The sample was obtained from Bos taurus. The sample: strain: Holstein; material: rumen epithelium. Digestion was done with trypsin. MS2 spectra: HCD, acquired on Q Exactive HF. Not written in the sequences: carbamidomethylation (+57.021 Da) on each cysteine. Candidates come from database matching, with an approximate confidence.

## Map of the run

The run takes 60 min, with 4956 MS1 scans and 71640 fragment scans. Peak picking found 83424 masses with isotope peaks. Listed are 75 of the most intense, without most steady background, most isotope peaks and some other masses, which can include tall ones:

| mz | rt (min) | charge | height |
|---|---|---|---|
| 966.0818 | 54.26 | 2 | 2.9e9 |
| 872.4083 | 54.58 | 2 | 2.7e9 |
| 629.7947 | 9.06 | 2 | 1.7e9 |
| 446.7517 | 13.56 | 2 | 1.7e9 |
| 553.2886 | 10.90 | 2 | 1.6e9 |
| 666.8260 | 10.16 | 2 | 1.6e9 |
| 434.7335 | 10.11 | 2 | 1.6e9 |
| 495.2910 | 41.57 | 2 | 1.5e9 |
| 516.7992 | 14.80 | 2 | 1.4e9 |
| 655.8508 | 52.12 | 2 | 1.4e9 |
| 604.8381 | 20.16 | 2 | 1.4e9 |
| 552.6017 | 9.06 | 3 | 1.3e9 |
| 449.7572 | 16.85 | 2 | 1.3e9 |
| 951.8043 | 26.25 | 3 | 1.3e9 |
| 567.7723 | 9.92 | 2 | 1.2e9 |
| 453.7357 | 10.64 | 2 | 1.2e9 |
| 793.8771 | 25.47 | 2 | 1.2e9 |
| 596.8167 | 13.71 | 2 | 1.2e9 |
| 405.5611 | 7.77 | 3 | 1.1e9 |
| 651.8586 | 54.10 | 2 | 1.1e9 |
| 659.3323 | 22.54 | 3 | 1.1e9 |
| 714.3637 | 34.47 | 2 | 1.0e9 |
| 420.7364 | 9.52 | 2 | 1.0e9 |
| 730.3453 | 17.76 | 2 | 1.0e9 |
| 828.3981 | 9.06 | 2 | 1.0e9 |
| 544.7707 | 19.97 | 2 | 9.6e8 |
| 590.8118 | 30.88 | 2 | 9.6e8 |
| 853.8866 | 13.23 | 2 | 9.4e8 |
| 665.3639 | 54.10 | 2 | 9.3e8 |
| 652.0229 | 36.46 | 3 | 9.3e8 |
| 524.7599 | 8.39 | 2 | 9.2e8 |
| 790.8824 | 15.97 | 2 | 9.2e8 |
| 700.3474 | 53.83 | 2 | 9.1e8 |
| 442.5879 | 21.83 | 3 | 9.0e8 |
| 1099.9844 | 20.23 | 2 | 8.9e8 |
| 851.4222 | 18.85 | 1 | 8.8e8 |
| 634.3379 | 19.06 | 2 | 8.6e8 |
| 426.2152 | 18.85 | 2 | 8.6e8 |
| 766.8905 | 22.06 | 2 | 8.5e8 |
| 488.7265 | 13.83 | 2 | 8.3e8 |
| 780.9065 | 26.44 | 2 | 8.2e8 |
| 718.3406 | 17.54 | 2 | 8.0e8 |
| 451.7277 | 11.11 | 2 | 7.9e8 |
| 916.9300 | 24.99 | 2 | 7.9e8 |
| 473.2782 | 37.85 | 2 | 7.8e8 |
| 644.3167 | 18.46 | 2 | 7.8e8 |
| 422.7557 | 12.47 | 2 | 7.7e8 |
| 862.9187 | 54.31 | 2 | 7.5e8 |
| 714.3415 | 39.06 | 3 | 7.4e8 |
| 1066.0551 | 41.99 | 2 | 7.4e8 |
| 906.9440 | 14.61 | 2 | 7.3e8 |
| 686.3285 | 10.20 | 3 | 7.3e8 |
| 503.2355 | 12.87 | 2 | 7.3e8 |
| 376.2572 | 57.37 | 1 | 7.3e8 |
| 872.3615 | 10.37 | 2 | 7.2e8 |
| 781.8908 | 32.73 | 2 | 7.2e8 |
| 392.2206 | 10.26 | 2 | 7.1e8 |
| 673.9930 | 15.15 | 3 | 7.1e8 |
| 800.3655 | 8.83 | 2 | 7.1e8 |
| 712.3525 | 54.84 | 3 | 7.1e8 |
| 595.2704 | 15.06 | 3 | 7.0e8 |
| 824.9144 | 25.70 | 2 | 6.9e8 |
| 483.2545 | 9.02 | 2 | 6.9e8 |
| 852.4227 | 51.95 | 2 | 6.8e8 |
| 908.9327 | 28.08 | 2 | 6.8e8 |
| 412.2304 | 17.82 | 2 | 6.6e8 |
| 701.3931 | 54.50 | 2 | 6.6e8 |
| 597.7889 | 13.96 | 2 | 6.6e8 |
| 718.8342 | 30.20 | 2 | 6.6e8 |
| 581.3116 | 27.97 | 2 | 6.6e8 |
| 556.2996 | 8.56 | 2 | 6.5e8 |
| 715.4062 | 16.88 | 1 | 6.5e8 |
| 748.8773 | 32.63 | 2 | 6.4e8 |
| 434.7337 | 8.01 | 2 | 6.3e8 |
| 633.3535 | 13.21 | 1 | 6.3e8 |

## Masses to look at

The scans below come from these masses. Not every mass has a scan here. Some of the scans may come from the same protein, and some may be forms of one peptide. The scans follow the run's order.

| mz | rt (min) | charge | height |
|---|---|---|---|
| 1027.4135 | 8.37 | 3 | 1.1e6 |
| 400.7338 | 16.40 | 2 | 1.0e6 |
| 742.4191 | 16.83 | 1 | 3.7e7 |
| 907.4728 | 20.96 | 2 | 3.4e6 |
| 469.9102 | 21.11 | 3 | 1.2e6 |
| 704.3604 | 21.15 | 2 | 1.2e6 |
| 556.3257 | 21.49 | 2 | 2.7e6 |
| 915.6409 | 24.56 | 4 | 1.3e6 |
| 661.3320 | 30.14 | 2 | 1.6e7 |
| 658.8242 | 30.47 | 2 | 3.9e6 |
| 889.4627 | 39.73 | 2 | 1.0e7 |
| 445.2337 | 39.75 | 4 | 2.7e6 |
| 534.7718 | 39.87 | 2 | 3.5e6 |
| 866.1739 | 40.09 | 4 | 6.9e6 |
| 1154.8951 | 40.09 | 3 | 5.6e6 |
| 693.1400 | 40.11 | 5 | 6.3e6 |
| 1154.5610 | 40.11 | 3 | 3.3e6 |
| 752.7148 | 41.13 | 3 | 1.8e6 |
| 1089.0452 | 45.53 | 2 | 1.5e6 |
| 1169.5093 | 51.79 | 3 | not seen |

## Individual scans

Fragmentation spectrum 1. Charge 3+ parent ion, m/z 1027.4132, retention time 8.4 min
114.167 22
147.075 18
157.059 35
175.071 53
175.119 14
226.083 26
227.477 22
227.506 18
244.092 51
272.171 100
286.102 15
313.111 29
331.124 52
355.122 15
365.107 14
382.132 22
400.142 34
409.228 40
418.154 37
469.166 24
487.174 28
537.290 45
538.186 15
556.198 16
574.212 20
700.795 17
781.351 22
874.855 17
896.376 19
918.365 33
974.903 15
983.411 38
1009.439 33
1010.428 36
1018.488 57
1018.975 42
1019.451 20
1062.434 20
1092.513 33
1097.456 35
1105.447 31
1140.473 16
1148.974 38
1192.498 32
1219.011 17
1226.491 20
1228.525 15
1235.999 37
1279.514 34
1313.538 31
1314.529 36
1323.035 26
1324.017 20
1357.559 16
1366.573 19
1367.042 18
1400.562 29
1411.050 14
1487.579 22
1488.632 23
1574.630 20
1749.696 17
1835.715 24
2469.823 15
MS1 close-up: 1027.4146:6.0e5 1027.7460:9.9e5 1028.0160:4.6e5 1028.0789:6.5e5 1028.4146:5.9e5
Fragment annotation: y1 at 175.119 | y2 at 272.171 | y3 at 409.228 | y4 at 537.290 | y6 at 781.351 | y7 at 896.376 | y8 at 983.411 | y9 at 1097.456 | y10 at 1226.491 | y11 at 1313.538 | y12 at 1400.562 | y12^2 at 700.795 | y13 at 1487.579 | y14 at 1574.630 | y16^2 at 874.855 | y17 at 1835.715 | y17^2 at 918.365 | y18^2 at 974.903 | y21^2 at 1105.447 | y22^2 at 1148.974 | y23^2 at 1192.498 | y24^2 at 1235.999 | y25^2 at 1279.514 | y26^2 at 1323.035 | y27^2 at 1366.573 | b2 at 175.071 | y22-NH3^2 at 1140.473 | y27-H2O^2 at 1357.559 | b2-H2O at 157.059 | b3-H2O at 244.092 | b4-H2O at 331.124 | b5-H2O at 418.154 | b15-H2O at 1314.529 | b20-H2O at 1749.696 | a2 at 147.075
Likeliest peptide: SSSSSSSSSSSSSLSSSSSSSENSDEDQHPR
Probability correct: 99%
Source protein: Transmembrane protein 40 (TMEM40, G3X8F9)

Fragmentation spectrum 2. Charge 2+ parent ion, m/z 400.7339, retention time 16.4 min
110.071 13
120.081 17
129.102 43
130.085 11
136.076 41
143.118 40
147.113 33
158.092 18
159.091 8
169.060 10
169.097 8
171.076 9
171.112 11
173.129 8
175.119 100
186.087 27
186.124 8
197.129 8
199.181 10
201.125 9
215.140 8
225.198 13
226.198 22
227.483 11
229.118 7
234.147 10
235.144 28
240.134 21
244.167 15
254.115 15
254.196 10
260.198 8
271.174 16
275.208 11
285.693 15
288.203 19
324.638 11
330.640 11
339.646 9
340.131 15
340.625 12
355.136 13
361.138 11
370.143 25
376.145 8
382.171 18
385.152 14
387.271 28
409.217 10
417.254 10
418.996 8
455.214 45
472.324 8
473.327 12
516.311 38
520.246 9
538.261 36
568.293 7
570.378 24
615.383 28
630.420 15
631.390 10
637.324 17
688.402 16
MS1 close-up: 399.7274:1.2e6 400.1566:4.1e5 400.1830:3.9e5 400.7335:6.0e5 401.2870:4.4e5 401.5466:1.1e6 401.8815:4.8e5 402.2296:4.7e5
Fragment annotation: y1 at 175.119 | y2 at 288.203 | y3 at 387.271 | y4 at 516.311 | y5 at 615.383 | b2 at 186.087 | y2-NH3 at 271.174 | b2-NH3 at 169.060 | a2 at 158.092
Likeliest peptide: ANVEVLR
Probability correct: 98%
Source protein: Desmoglein 2 (DSG2, A0AAA9RYG1)

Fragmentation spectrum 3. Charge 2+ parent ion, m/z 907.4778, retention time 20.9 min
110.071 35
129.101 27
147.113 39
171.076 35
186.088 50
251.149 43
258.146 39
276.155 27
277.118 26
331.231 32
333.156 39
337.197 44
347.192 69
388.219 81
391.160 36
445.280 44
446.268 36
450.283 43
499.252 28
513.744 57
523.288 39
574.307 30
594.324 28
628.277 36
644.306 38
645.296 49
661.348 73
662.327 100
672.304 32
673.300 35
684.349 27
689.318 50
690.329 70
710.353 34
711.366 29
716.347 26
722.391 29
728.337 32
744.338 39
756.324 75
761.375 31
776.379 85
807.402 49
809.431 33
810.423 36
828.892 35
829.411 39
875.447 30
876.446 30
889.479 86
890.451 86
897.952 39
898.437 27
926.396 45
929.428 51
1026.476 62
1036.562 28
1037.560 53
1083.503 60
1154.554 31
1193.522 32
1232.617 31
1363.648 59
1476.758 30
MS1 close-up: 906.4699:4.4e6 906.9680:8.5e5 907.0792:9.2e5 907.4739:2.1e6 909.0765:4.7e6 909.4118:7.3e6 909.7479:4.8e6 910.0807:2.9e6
Fragment annotation: y1 at 147.113 | y2 at 276.155 | y3 at 347.192 | y7 at 661.348 | y8 at 776.379 | y9 at 875.447 | b3 at 337.197 | b4 at 450.283 | b7 at 809.431 | b9 at 1036.562 | y1-H2O at 129.101 | y2-H2O at 258.146 | precursor-NH3^2 at 897.952 | imm. H at 110.071 | y9+i at 876.446 | b9+i at 1037.560
Likeliest peptide: KAHLMEVQVN[Deamidated]GGTVAEK selected as M+2
Probability correct: 90%
Source protein: Large ribosomal subunit protein uL3 (RPL3, P39872)

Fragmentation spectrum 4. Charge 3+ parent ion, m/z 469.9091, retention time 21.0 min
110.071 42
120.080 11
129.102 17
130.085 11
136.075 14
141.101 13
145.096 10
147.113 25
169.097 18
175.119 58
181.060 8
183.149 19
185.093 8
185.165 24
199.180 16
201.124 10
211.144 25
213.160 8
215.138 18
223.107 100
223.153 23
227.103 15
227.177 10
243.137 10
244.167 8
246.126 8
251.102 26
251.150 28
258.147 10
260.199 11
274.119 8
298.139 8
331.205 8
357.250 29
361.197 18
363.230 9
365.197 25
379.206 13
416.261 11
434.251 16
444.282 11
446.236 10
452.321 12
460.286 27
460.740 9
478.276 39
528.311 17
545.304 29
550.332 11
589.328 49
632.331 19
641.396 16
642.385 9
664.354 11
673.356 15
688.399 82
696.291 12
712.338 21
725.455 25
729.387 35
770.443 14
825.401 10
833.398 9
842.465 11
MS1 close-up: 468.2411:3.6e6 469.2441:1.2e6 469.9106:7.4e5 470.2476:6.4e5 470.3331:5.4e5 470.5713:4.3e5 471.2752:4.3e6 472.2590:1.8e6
Fragment annotation: y1 at 175.119 | y3 at 416.261 | y4 at 545.304 | y5 at 673.356 | y6 at 833.398 | b2 at 251.150 | b3 at 379.206 | b4 at 478.276 | b3-H2O at 361.197 | a2 at 223.153 | imm. H at 110.071
Likeliest peptide: HLQVPCQELQR
Probability correct: 99%
Source protein: LRRN4 C-terminal-like protein (LRRN4CL, Q3SWY4)
Probably mixed in: APELGGPGLK, 2+, precursor 469.77. Ions: y1 at 147.113 | b2 at 169.097 | y2 at 260.199 | b3 at 298.139 | y6 at 528.311 | y7 at 641.396 | y8 at 770.443

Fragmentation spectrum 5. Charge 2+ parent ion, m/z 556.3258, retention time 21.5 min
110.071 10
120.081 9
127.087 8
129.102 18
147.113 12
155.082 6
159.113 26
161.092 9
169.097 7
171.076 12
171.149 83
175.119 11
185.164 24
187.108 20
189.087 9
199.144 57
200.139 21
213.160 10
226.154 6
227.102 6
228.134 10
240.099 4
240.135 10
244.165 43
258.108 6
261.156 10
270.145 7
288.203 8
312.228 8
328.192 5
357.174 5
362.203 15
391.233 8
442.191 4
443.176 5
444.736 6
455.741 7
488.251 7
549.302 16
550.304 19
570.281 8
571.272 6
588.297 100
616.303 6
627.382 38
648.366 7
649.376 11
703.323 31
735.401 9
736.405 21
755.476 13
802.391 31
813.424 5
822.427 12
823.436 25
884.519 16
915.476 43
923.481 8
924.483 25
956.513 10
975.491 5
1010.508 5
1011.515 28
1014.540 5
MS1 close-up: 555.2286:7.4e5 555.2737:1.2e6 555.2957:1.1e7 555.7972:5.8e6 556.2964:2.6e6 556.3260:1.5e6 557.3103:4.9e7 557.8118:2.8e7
Fragment annotation: y1 at 175.119 | y2 at 288.203 | y5 at 627.382 | y6 at 755.476 | y7 at 884.519 | b2 at 228.134 | b3 at 357.174 | a2 at 200.139
Likeliest peptide: NLEKPIELR
Probability correct: 90%
Source protein: Desmoglein 2 (DSG2, A0AAA9RYG1)
Probably mixed in: VVIVDPETNK, 2+, precursor 557.31. Ions: y1 at 147.113 | b2 at 199.144 | y2 at 261.156 | b3 at 312.228 | y3 at 362.203 | y5 at 588.297 | y6 at 703.323 | y7 at 802.391 | y8 at 915.476 | y9 at 1014.540

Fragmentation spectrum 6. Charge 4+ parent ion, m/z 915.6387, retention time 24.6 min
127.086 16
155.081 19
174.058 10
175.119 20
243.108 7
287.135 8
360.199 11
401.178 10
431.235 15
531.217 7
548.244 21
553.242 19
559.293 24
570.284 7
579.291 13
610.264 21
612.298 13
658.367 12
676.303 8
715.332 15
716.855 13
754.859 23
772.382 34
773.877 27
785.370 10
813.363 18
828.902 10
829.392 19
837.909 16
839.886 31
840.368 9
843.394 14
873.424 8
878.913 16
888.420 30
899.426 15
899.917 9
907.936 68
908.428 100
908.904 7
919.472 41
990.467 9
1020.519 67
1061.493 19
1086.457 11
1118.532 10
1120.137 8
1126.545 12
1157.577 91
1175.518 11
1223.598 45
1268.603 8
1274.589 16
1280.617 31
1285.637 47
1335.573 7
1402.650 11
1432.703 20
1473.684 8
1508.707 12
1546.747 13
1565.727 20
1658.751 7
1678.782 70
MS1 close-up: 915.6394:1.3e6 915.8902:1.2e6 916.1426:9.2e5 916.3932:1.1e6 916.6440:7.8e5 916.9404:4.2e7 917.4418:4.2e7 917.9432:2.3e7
Fragment annotation: y1 at 175.119 | y11 at 1335.573 | b1 at 174.058 | y3-NH3 at 401.178
Likeliest peptide: [Acetyl]-METSGSLQDHSQVHGESEDLDYGETDSHKQDR
Probability correct: 60%
Other candidates: none of these, 40%
Source protein: Transmembrane protein 40 (TMEM40, G3X8F9), if the peptide is right

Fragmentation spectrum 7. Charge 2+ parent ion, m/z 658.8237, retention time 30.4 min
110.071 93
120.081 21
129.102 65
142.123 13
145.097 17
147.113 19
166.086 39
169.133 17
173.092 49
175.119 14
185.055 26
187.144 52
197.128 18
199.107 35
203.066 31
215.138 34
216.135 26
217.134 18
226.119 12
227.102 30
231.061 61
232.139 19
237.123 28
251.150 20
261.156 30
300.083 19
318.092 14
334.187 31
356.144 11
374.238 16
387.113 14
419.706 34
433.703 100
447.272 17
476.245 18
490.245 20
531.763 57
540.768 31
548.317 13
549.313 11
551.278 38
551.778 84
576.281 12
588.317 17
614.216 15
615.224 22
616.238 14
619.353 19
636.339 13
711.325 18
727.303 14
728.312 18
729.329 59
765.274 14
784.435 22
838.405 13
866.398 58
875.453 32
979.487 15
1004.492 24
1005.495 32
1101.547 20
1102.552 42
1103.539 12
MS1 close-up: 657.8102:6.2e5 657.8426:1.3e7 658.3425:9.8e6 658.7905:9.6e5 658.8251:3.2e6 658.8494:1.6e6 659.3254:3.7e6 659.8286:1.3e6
Fragment annotation: y1 at 166.086 | y2 at 237.123 | y5 at 588.317 | y7 at 784.435 | b2 at 231.061 | b3 at 318.092 | b8 at 866.398 | b8^2 at 433.703 | b9 at 979.487 | b9^2 at 490.245 | b10^2 at 540.768 | b11^2 at 576.281 | b3-H2O at 300.083 | b4-H2O at 387.113 | b7-H2O at 711.325 | b10-H2O^2 at 531.763 | a2 at 203.066 | a8 at 838.405 | int. PVH at 334.187 | int. PVHL at 447.272 | int. PVHLT at 548.317 | int. PVHLTA at 619.353 | imm. H at 110.071 | imm. F at 120.081
Likeliest peptide: DDSSKPVHLTAF
Probability correct: 99%
Source protein: Large ribosomal subunit protein uL3 (RPL3, P39872)

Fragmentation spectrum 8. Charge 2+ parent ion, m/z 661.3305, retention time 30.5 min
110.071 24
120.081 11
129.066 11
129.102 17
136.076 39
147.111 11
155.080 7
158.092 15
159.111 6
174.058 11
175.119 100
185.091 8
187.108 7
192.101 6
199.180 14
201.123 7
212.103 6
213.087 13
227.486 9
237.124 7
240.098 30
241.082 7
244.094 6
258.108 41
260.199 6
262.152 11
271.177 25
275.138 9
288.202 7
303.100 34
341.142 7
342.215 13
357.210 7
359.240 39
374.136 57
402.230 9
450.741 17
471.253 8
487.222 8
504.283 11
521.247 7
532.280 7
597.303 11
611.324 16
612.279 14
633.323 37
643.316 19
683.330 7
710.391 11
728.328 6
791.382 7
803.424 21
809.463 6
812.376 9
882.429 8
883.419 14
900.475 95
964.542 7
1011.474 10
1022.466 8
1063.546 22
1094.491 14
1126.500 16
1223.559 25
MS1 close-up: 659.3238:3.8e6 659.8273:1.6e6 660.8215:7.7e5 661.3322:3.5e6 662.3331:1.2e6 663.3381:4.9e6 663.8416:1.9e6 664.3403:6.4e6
Fragment annotation: y1 at 175.119 | y2 at 262.152 | y4 at 504.283 | y5 at 633.323 | y7 at 803.424 | y8 at 900.475 | y8^2 at 450.741 | y9 at 1063.546 | y9^2 at 532.280 | b2 at 258.108 | y1-NH3 at 158.092 | b2-H2O at 240.098 | b2-NH3 at 241.082 | int. PG at 155.080 | imm. Y at 136.076
Likeliest peptide: EQYPGIEIESR selected as M+1
Probability correct: 90%
Source protein: Migration and invasion enhancer 1 (MIEN1, Q148C8)

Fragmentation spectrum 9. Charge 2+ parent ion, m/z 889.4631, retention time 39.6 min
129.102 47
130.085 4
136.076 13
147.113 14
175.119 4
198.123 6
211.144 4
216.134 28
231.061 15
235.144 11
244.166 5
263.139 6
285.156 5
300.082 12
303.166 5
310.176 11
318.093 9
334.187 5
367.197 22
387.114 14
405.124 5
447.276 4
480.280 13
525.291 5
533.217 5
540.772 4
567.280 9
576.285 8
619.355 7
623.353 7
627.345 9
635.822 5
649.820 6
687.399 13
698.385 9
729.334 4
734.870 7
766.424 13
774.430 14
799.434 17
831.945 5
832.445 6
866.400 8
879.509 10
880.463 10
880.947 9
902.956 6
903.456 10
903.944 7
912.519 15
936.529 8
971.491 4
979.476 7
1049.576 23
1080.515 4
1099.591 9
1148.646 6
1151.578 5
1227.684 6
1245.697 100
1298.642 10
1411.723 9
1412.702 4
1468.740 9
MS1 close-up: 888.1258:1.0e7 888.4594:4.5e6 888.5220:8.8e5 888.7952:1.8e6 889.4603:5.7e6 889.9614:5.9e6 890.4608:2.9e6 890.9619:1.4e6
Relative to scan 7, this peptide measures about 461.28 Da heavier. Recurring here: scan 7's b2, b3, b8, b9, b10^2 and b11^2. Shifted by that mass: that scan's y2 to 698.385 (y6 here), y5 to 1049.576 (y9 here), y7 to 1245.697 (y11 here).
Fragment annotation: y1 at 147.113 | y2 at 310.176 | y3 at 367.197 | y4 at 480.280 | y5 at 627.345 | y6 at 698.385 | y7 at 799.434 | y8 at 912.519 | y9 at 1049.576 | y9^2 at 525.291 | y10 at 1148.646 | y11 at 1245.697 | y11^2 at 623.353 | y12^2 at 687.399 | y14^2 at 774.430 | y15^2 at 831.945 | b2 at 231.061 | b3 at 318.093 | b4 at 405.124 | b5 at 533.217 | b7 at 729.334 | b8 at 866.400 | b9 at 979.476 | b10^2 at 540.772 | b11 at 1151.578 | b11^2 at 576.285 | b12 at 1298.642 | b12^2 at 649.820 | b13 at 1411.723 | b14 at 1468.740 | b14^2 at 734.870 | y1-H2O at 129.102 | y1-NH3 at 130.085 | y11-H2O at 1227.684 | b3-H2O at 300.082 | b4-H2O at 387.114 | b11-H2O^2 at 567.280 | precursor-H2O^2 at 880.463 | precursor-NH3^2 at 880.947 | int. SK-H2O at 198.123 | int. SK at 216.134 | int. SSK-H2O at 285.156 | int. SSK at 303.166 | int. PVH at 334.187 | int. PVHLTA at 619.355 | imm. Y at 136.076 | y15^2+i at 832.445
Likeliest peptide: DDSSKPVHLTAFLGYK
Probability correct: 99%
Source protein: Large ribosomal subunit protein uL3 (RPL3, P39872)

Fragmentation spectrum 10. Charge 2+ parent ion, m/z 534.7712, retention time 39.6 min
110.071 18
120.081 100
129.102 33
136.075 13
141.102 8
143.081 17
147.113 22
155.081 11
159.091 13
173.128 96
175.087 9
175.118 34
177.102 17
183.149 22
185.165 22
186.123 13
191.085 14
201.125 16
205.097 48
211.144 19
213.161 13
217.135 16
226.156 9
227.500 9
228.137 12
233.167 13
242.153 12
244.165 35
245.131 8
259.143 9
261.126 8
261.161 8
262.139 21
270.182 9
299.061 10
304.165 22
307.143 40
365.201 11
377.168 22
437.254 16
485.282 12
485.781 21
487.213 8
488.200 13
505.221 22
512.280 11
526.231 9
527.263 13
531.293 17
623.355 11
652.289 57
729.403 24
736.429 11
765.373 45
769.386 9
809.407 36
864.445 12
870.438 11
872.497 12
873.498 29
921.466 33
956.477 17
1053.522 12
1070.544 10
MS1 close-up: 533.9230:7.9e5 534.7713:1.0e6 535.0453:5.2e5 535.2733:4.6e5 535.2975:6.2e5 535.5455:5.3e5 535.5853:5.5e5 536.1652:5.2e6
Fragment annotation: y1 at 147.113 | y2 at 262.139 | y3 at 377.168 | y4 at 505.221 | y5 at 652.289 | y6 at 765.373 | y7 at 864.445 | y8 at 921.466 | b2 at 205.097 | b3 at 304.165 | y1-H2O at 129.102 | y4-H2O at 487.213 | y4-NH3 at 488.200 | a2 at 177.102 | int. GVL at 270.182 | imm. F at 120.081
Likeliest peptide: FGVLFQDDK
Probability correct: 99%
Source protein: Costars family protein ABRACL (ABRACL, Q3ZBN0)

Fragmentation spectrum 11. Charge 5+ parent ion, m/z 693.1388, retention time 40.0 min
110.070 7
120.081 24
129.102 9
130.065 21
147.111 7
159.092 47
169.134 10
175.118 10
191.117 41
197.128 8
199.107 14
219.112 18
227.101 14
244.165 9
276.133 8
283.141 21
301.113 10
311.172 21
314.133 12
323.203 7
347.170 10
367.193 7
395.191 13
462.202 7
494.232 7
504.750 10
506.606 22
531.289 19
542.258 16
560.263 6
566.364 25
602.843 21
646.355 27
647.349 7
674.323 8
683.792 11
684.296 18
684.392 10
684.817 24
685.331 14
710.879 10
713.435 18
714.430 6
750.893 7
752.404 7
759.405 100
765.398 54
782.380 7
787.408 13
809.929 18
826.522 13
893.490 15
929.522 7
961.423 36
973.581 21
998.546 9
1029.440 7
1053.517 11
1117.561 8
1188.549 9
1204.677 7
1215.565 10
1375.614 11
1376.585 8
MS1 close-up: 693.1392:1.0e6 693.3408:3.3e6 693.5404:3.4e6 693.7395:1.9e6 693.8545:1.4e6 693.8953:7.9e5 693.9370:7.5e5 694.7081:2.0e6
Fragment annotation: y1 at 175.118 | y5 at 531.289 | y7 at 765.398 | y8 at 893.490 | y11 at 1204.677 | y11^2 at 602.843 | y12^2 at 646.355 | y13^2 at 710.879 | y14^2 at 759.405 | y14^3 at 506.606 | y15^2 at 809.929 | b2 at 219.112 | b3 at 347.170 | b11 at 1215.565 | b12 at 1375.614 | y14-NH3^2 at 750.893 | a2 at 191.117 | int. TP at 199.107 | int. PE at 227.101 | int. FQ at 276.133 | int. PAN at 283.141 | int. PES at 314.133 | imm. H at 110.070 | imm. F at 120.081 | imm. W at 159.092
Likeliest peptide: AFQFVEAHGEVCPANWTPESPTIKPHPTASR
Probability correct: 90%
Source protein: Thioredoxin-dependent peroxide reductase, mitochondrial (PRDX3, P35705)

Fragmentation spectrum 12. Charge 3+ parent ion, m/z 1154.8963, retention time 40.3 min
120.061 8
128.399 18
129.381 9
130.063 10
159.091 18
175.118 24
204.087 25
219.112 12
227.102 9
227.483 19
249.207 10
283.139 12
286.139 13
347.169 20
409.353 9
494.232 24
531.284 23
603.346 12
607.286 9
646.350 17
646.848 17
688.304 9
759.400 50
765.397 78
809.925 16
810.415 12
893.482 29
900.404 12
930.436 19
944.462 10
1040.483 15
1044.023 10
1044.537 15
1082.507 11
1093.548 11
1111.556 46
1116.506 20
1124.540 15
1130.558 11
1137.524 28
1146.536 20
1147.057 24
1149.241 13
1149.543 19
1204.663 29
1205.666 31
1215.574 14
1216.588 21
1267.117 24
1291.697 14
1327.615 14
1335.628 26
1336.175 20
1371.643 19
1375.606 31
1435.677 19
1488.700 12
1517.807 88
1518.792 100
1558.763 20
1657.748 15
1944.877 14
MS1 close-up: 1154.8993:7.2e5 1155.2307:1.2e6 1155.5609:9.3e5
Compared with scan 11, this peptide measures about 1.01 Da heavier. Recurring here: that scan's y1, y5, y7, y8, y11, y12^2, y14^2 and y15^2.
Fragment annotation: y1 at 175.118 | y5 at 531.284 | y7 at 765.397 | y8 at 893.482 | y11 at 1204.663 | y12 at 1291.697 | y12^2 at 646.350 | y14 at 1517.807 | y14^2 at 759.400 | y15^2 at 809.925 | y19^2 at 1044.537 | y20^2 at 1124.540 | y23^2 at 1267.117 | y24^2 at 1335.628 | y26^2 at 1435.677 | y28^2 at 1558.763 | b2 at 219.112 | b3 at 347.169 | b4 at 494.232 | b8 at 930.436 | b10 at 1116.506 | b11 at 1215.574 | b12 at 1375.606 | b12^2 at 688.304 | int. PE at 227.102 | int. GEV at 286.139 | imm. W at 159.091 | y12^2+i at 646.848 | y11+i at 1205.666 | b11+i at 1216.588
Likeliest peptide: AFQFVEAHGEVCPAN[Deamidated]WTPESPTIKPHPTASR
Probability correct: 85%
Other candidates: none of these, 15%
Source protein: Thioredoxin-dependent peroxide reductase, mitochondrial (PRDX3, P35705)

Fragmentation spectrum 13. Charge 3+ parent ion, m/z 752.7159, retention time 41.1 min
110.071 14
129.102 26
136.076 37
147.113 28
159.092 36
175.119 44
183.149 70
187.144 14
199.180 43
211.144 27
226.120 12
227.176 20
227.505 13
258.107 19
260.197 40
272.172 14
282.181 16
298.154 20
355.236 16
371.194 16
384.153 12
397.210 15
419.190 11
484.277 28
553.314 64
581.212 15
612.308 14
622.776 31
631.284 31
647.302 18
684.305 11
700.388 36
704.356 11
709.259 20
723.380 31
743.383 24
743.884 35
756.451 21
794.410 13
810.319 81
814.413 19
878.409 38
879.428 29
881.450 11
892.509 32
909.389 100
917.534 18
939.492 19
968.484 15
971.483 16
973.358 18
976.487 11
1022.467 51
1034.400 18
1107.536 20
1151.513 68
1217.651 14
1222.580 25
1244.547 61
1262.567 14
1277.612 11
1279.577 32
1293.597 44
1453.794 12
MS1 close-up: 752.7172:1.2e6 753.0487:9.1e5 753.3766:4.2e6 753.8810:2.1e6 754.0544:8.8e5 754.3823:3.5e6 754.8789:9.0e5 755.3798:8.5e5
Fragment annotation: y1 at 175.119 | y2 at 272.172 | y6 at 700.388 | y14 at 1453.794 | b3 at 226.120 | imm. H at 110.071
Likeliest peptide: AGPAACLCPGLSSALQPPHPPR selected as M+2
Probability correct: 55%
Other candidates: none of these, 45%
Source protein: LRRN4 C-terminal-like protein (LRRN4CL, Q3SWY4), if the peptide is right

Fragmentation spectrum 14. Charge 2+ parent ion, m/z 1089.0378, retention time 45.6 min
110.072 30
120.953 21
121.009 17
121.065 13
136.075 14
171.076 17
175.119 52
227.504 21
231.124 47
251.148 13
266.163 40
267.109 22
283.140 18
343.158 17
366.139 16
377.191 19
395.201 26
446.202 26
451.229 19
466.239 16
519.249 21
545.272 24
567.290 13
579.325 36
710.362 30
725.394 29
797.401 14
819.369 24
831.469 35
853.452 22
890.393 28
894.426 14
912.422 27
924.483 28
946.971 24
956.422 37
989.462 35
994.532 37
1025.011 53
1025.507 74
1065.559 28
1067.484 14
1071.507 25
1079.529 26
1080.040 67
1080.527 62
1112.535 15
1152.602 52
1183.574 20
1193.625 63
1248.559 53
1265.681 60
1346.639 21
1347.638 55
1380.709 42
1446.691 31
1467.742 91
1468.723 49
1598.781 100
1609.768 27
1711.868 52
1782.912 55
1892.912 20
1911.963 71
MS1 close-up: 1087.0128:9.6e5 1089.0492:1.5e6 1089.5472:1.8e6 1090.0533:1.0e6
Fragment annotation: y1 at 175.119 | y5 at 519.249 | y8 at 819.369 | y9 at 890.393 | y10 at 989.462 | y12 at 1248.559 | y13 at 1347.638 | y14 at 1446.691 | y15 at 1609.768 | b7 at 567.290 | b11-NH3 at 1071.507 | precursor-H2O^2 at 1079.529 | imm. Y at 136.075 | precursor-H2O^2+i at 1080.040
Likeliest peptide: GLNPGGAYVVCVVAANDAGESR selected as M+1
Probability correct: 90%
Source protein: LRRN4 C-terminal-like protein (LRRN4CL, Q3SWY4)

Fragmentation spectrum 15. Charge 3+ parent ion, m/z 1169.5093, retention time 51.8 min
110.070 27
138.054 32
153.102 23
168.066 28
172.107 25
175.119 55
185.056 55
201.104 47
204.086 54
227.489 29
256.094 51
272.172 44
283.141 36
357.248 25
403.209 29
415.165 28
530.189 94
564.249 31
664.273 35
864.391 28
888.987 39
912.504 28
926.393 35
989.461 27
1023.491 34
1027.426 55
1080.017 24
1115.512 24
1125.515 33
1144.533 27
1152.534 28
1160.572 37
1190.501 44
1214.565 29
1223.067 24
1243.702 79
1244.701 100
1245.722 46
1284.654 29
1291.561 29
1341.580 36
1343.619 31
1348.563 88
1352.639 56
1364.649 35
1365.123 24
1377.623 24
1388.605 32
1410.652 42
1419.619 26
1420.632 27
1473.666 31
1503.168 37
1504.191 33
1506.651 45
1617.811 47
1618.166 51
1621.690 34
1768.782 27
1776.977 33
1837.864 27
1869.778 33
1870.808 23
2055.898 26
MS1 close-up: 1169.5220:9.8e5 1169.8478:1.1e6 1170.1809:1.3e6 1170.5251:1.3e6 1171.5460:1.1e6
Fragment annotation: y1 at 175.119 | y2 at 272.172 | y3 at 403.209 | y7 at 926.393 | y8 at 1027.426 | y9 at 1190.501 | y10 at 1291.561 | y11 at 1348.563 | y12 at 1419.619 | y13 at 1506.651 | y14 at 1621.690 | y16 at 1869.778 | y18 at 2055.898 | y24^2 at 1352.639 | y27^2 at 1503.168 | b30^2 at 1618.166 | y24-H2O^2 at 1343.619 | b2-H2O at 185.056 | b3-H2O at 256.094 | int. PMGE at 415.165 | int. PMGED at 530.189 | imm. H at 110.070 | y12+i at 1420.632
Likeliest peptide: DSAPMGEDPTLSLHSVTFDSAGTYTCEAYMPR
Probability correct: 90%
Source protein: Basal cell adhesion molecule (BCAM, Q9MZ08)

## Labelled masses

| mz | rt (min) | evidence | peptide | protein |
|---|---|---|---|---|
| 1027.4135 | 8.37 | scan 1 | SSSSSSSSSSSSSLSSSSSSSENSDEDQHPR | TMEM40 |
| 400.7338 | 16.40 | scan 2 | ANVEVLR | DSG2 |
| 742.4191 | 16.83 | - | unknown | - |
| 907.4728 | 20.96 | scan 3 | KAHLMEVQVN[Deamidated]GGTVAEK selected as M+2 | RPL3 |
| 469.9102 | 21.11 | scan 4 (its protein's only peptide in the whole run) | HLQVPCQELQR | LRRN4CL (rests on one peptide) |
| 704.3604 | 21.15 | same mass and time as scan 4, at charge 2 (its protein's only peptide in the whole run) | HLQVPCQELQR | LRRN4CL (rests on one peptide) |
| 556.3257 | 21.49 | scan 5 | NLEKPIELR | DSG2 |
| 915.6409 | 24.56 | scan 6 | [Acetyl]-METSGSLQDHSQVHGESEDLDYGETDSHKQDR (uncertain) | TMEM40, if the peptide is right |
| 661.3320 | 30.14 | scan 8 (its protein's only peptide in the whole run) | EQYPGIEIESR selected as M+1 | MIEN1 (rests on one peptide) |
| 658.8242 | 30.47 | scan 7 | DDSSKPVHLTAF | RPL3 |
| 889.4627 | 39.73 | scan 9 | DDSSKPVHLTAFLGYK | RPL3 |
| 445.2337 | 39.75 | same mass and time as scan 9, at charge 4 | DDSSKPVHLTAFLGYK | RPL3 |
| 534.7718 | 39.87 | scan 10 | FGVLFQDDK | ABRACL |
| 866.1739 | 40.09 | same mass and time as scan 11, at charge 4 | AFQFVEAHGEVCPANWTPESPTIKPHPTASR | PRDX3 |
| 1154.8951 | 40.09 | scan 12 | AFQFVEAHGEVCPAN[Deamidated]WTPESPTIKPHPTASR | PRDX3 |
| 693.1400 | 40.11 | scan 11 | AFQFVEAHGEVCPANWTPESPTIKPHPTASR | PRDX3 |
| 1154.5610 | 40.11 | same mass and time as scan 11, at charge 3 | AFQFVEAHGEVCPANWTPESPTIKPHPTASR | PRDX3 |
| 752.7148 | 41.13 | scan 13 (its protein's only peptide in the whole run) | AGPAACLCPGLSSALQPPHPPR selected as M+2 (uncertain) | LRRN4CL, if the peptide is right (rests on one peptide) |
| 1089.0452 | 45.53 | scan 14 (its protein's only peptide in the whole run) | GLNPGGAYVVCVVAANDAGESR selected as M+1 | LRRN4CL (rests on one peptide) |
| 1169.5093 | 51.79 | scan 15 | DSAPMGEDPTLSLHSVTFDSAGTYTCEAYMPR | BCAM |

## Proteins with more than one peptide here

- Scans 2 and 5: 2 peptides of Desmoglein 2 (DSG2, A0AAA9RYG1). These scans cover residues 219-227 and 367-373 of its 1269 residues.
- Scans 3, 7 and 9: 3 peptides of Large ribosomal subunit protein uL3 (RPL3, P39872). These scans cover residues 35-50 and 177-193 of its 403 residues.
- Scans 4 and 14: 2 peptides of LRRN4 C-terminal-like protein (LRRN4CL, Q3SWY4). These scans cover residues 50-60 and 137-158 of its 232 residues. Scan 13 may belong here too.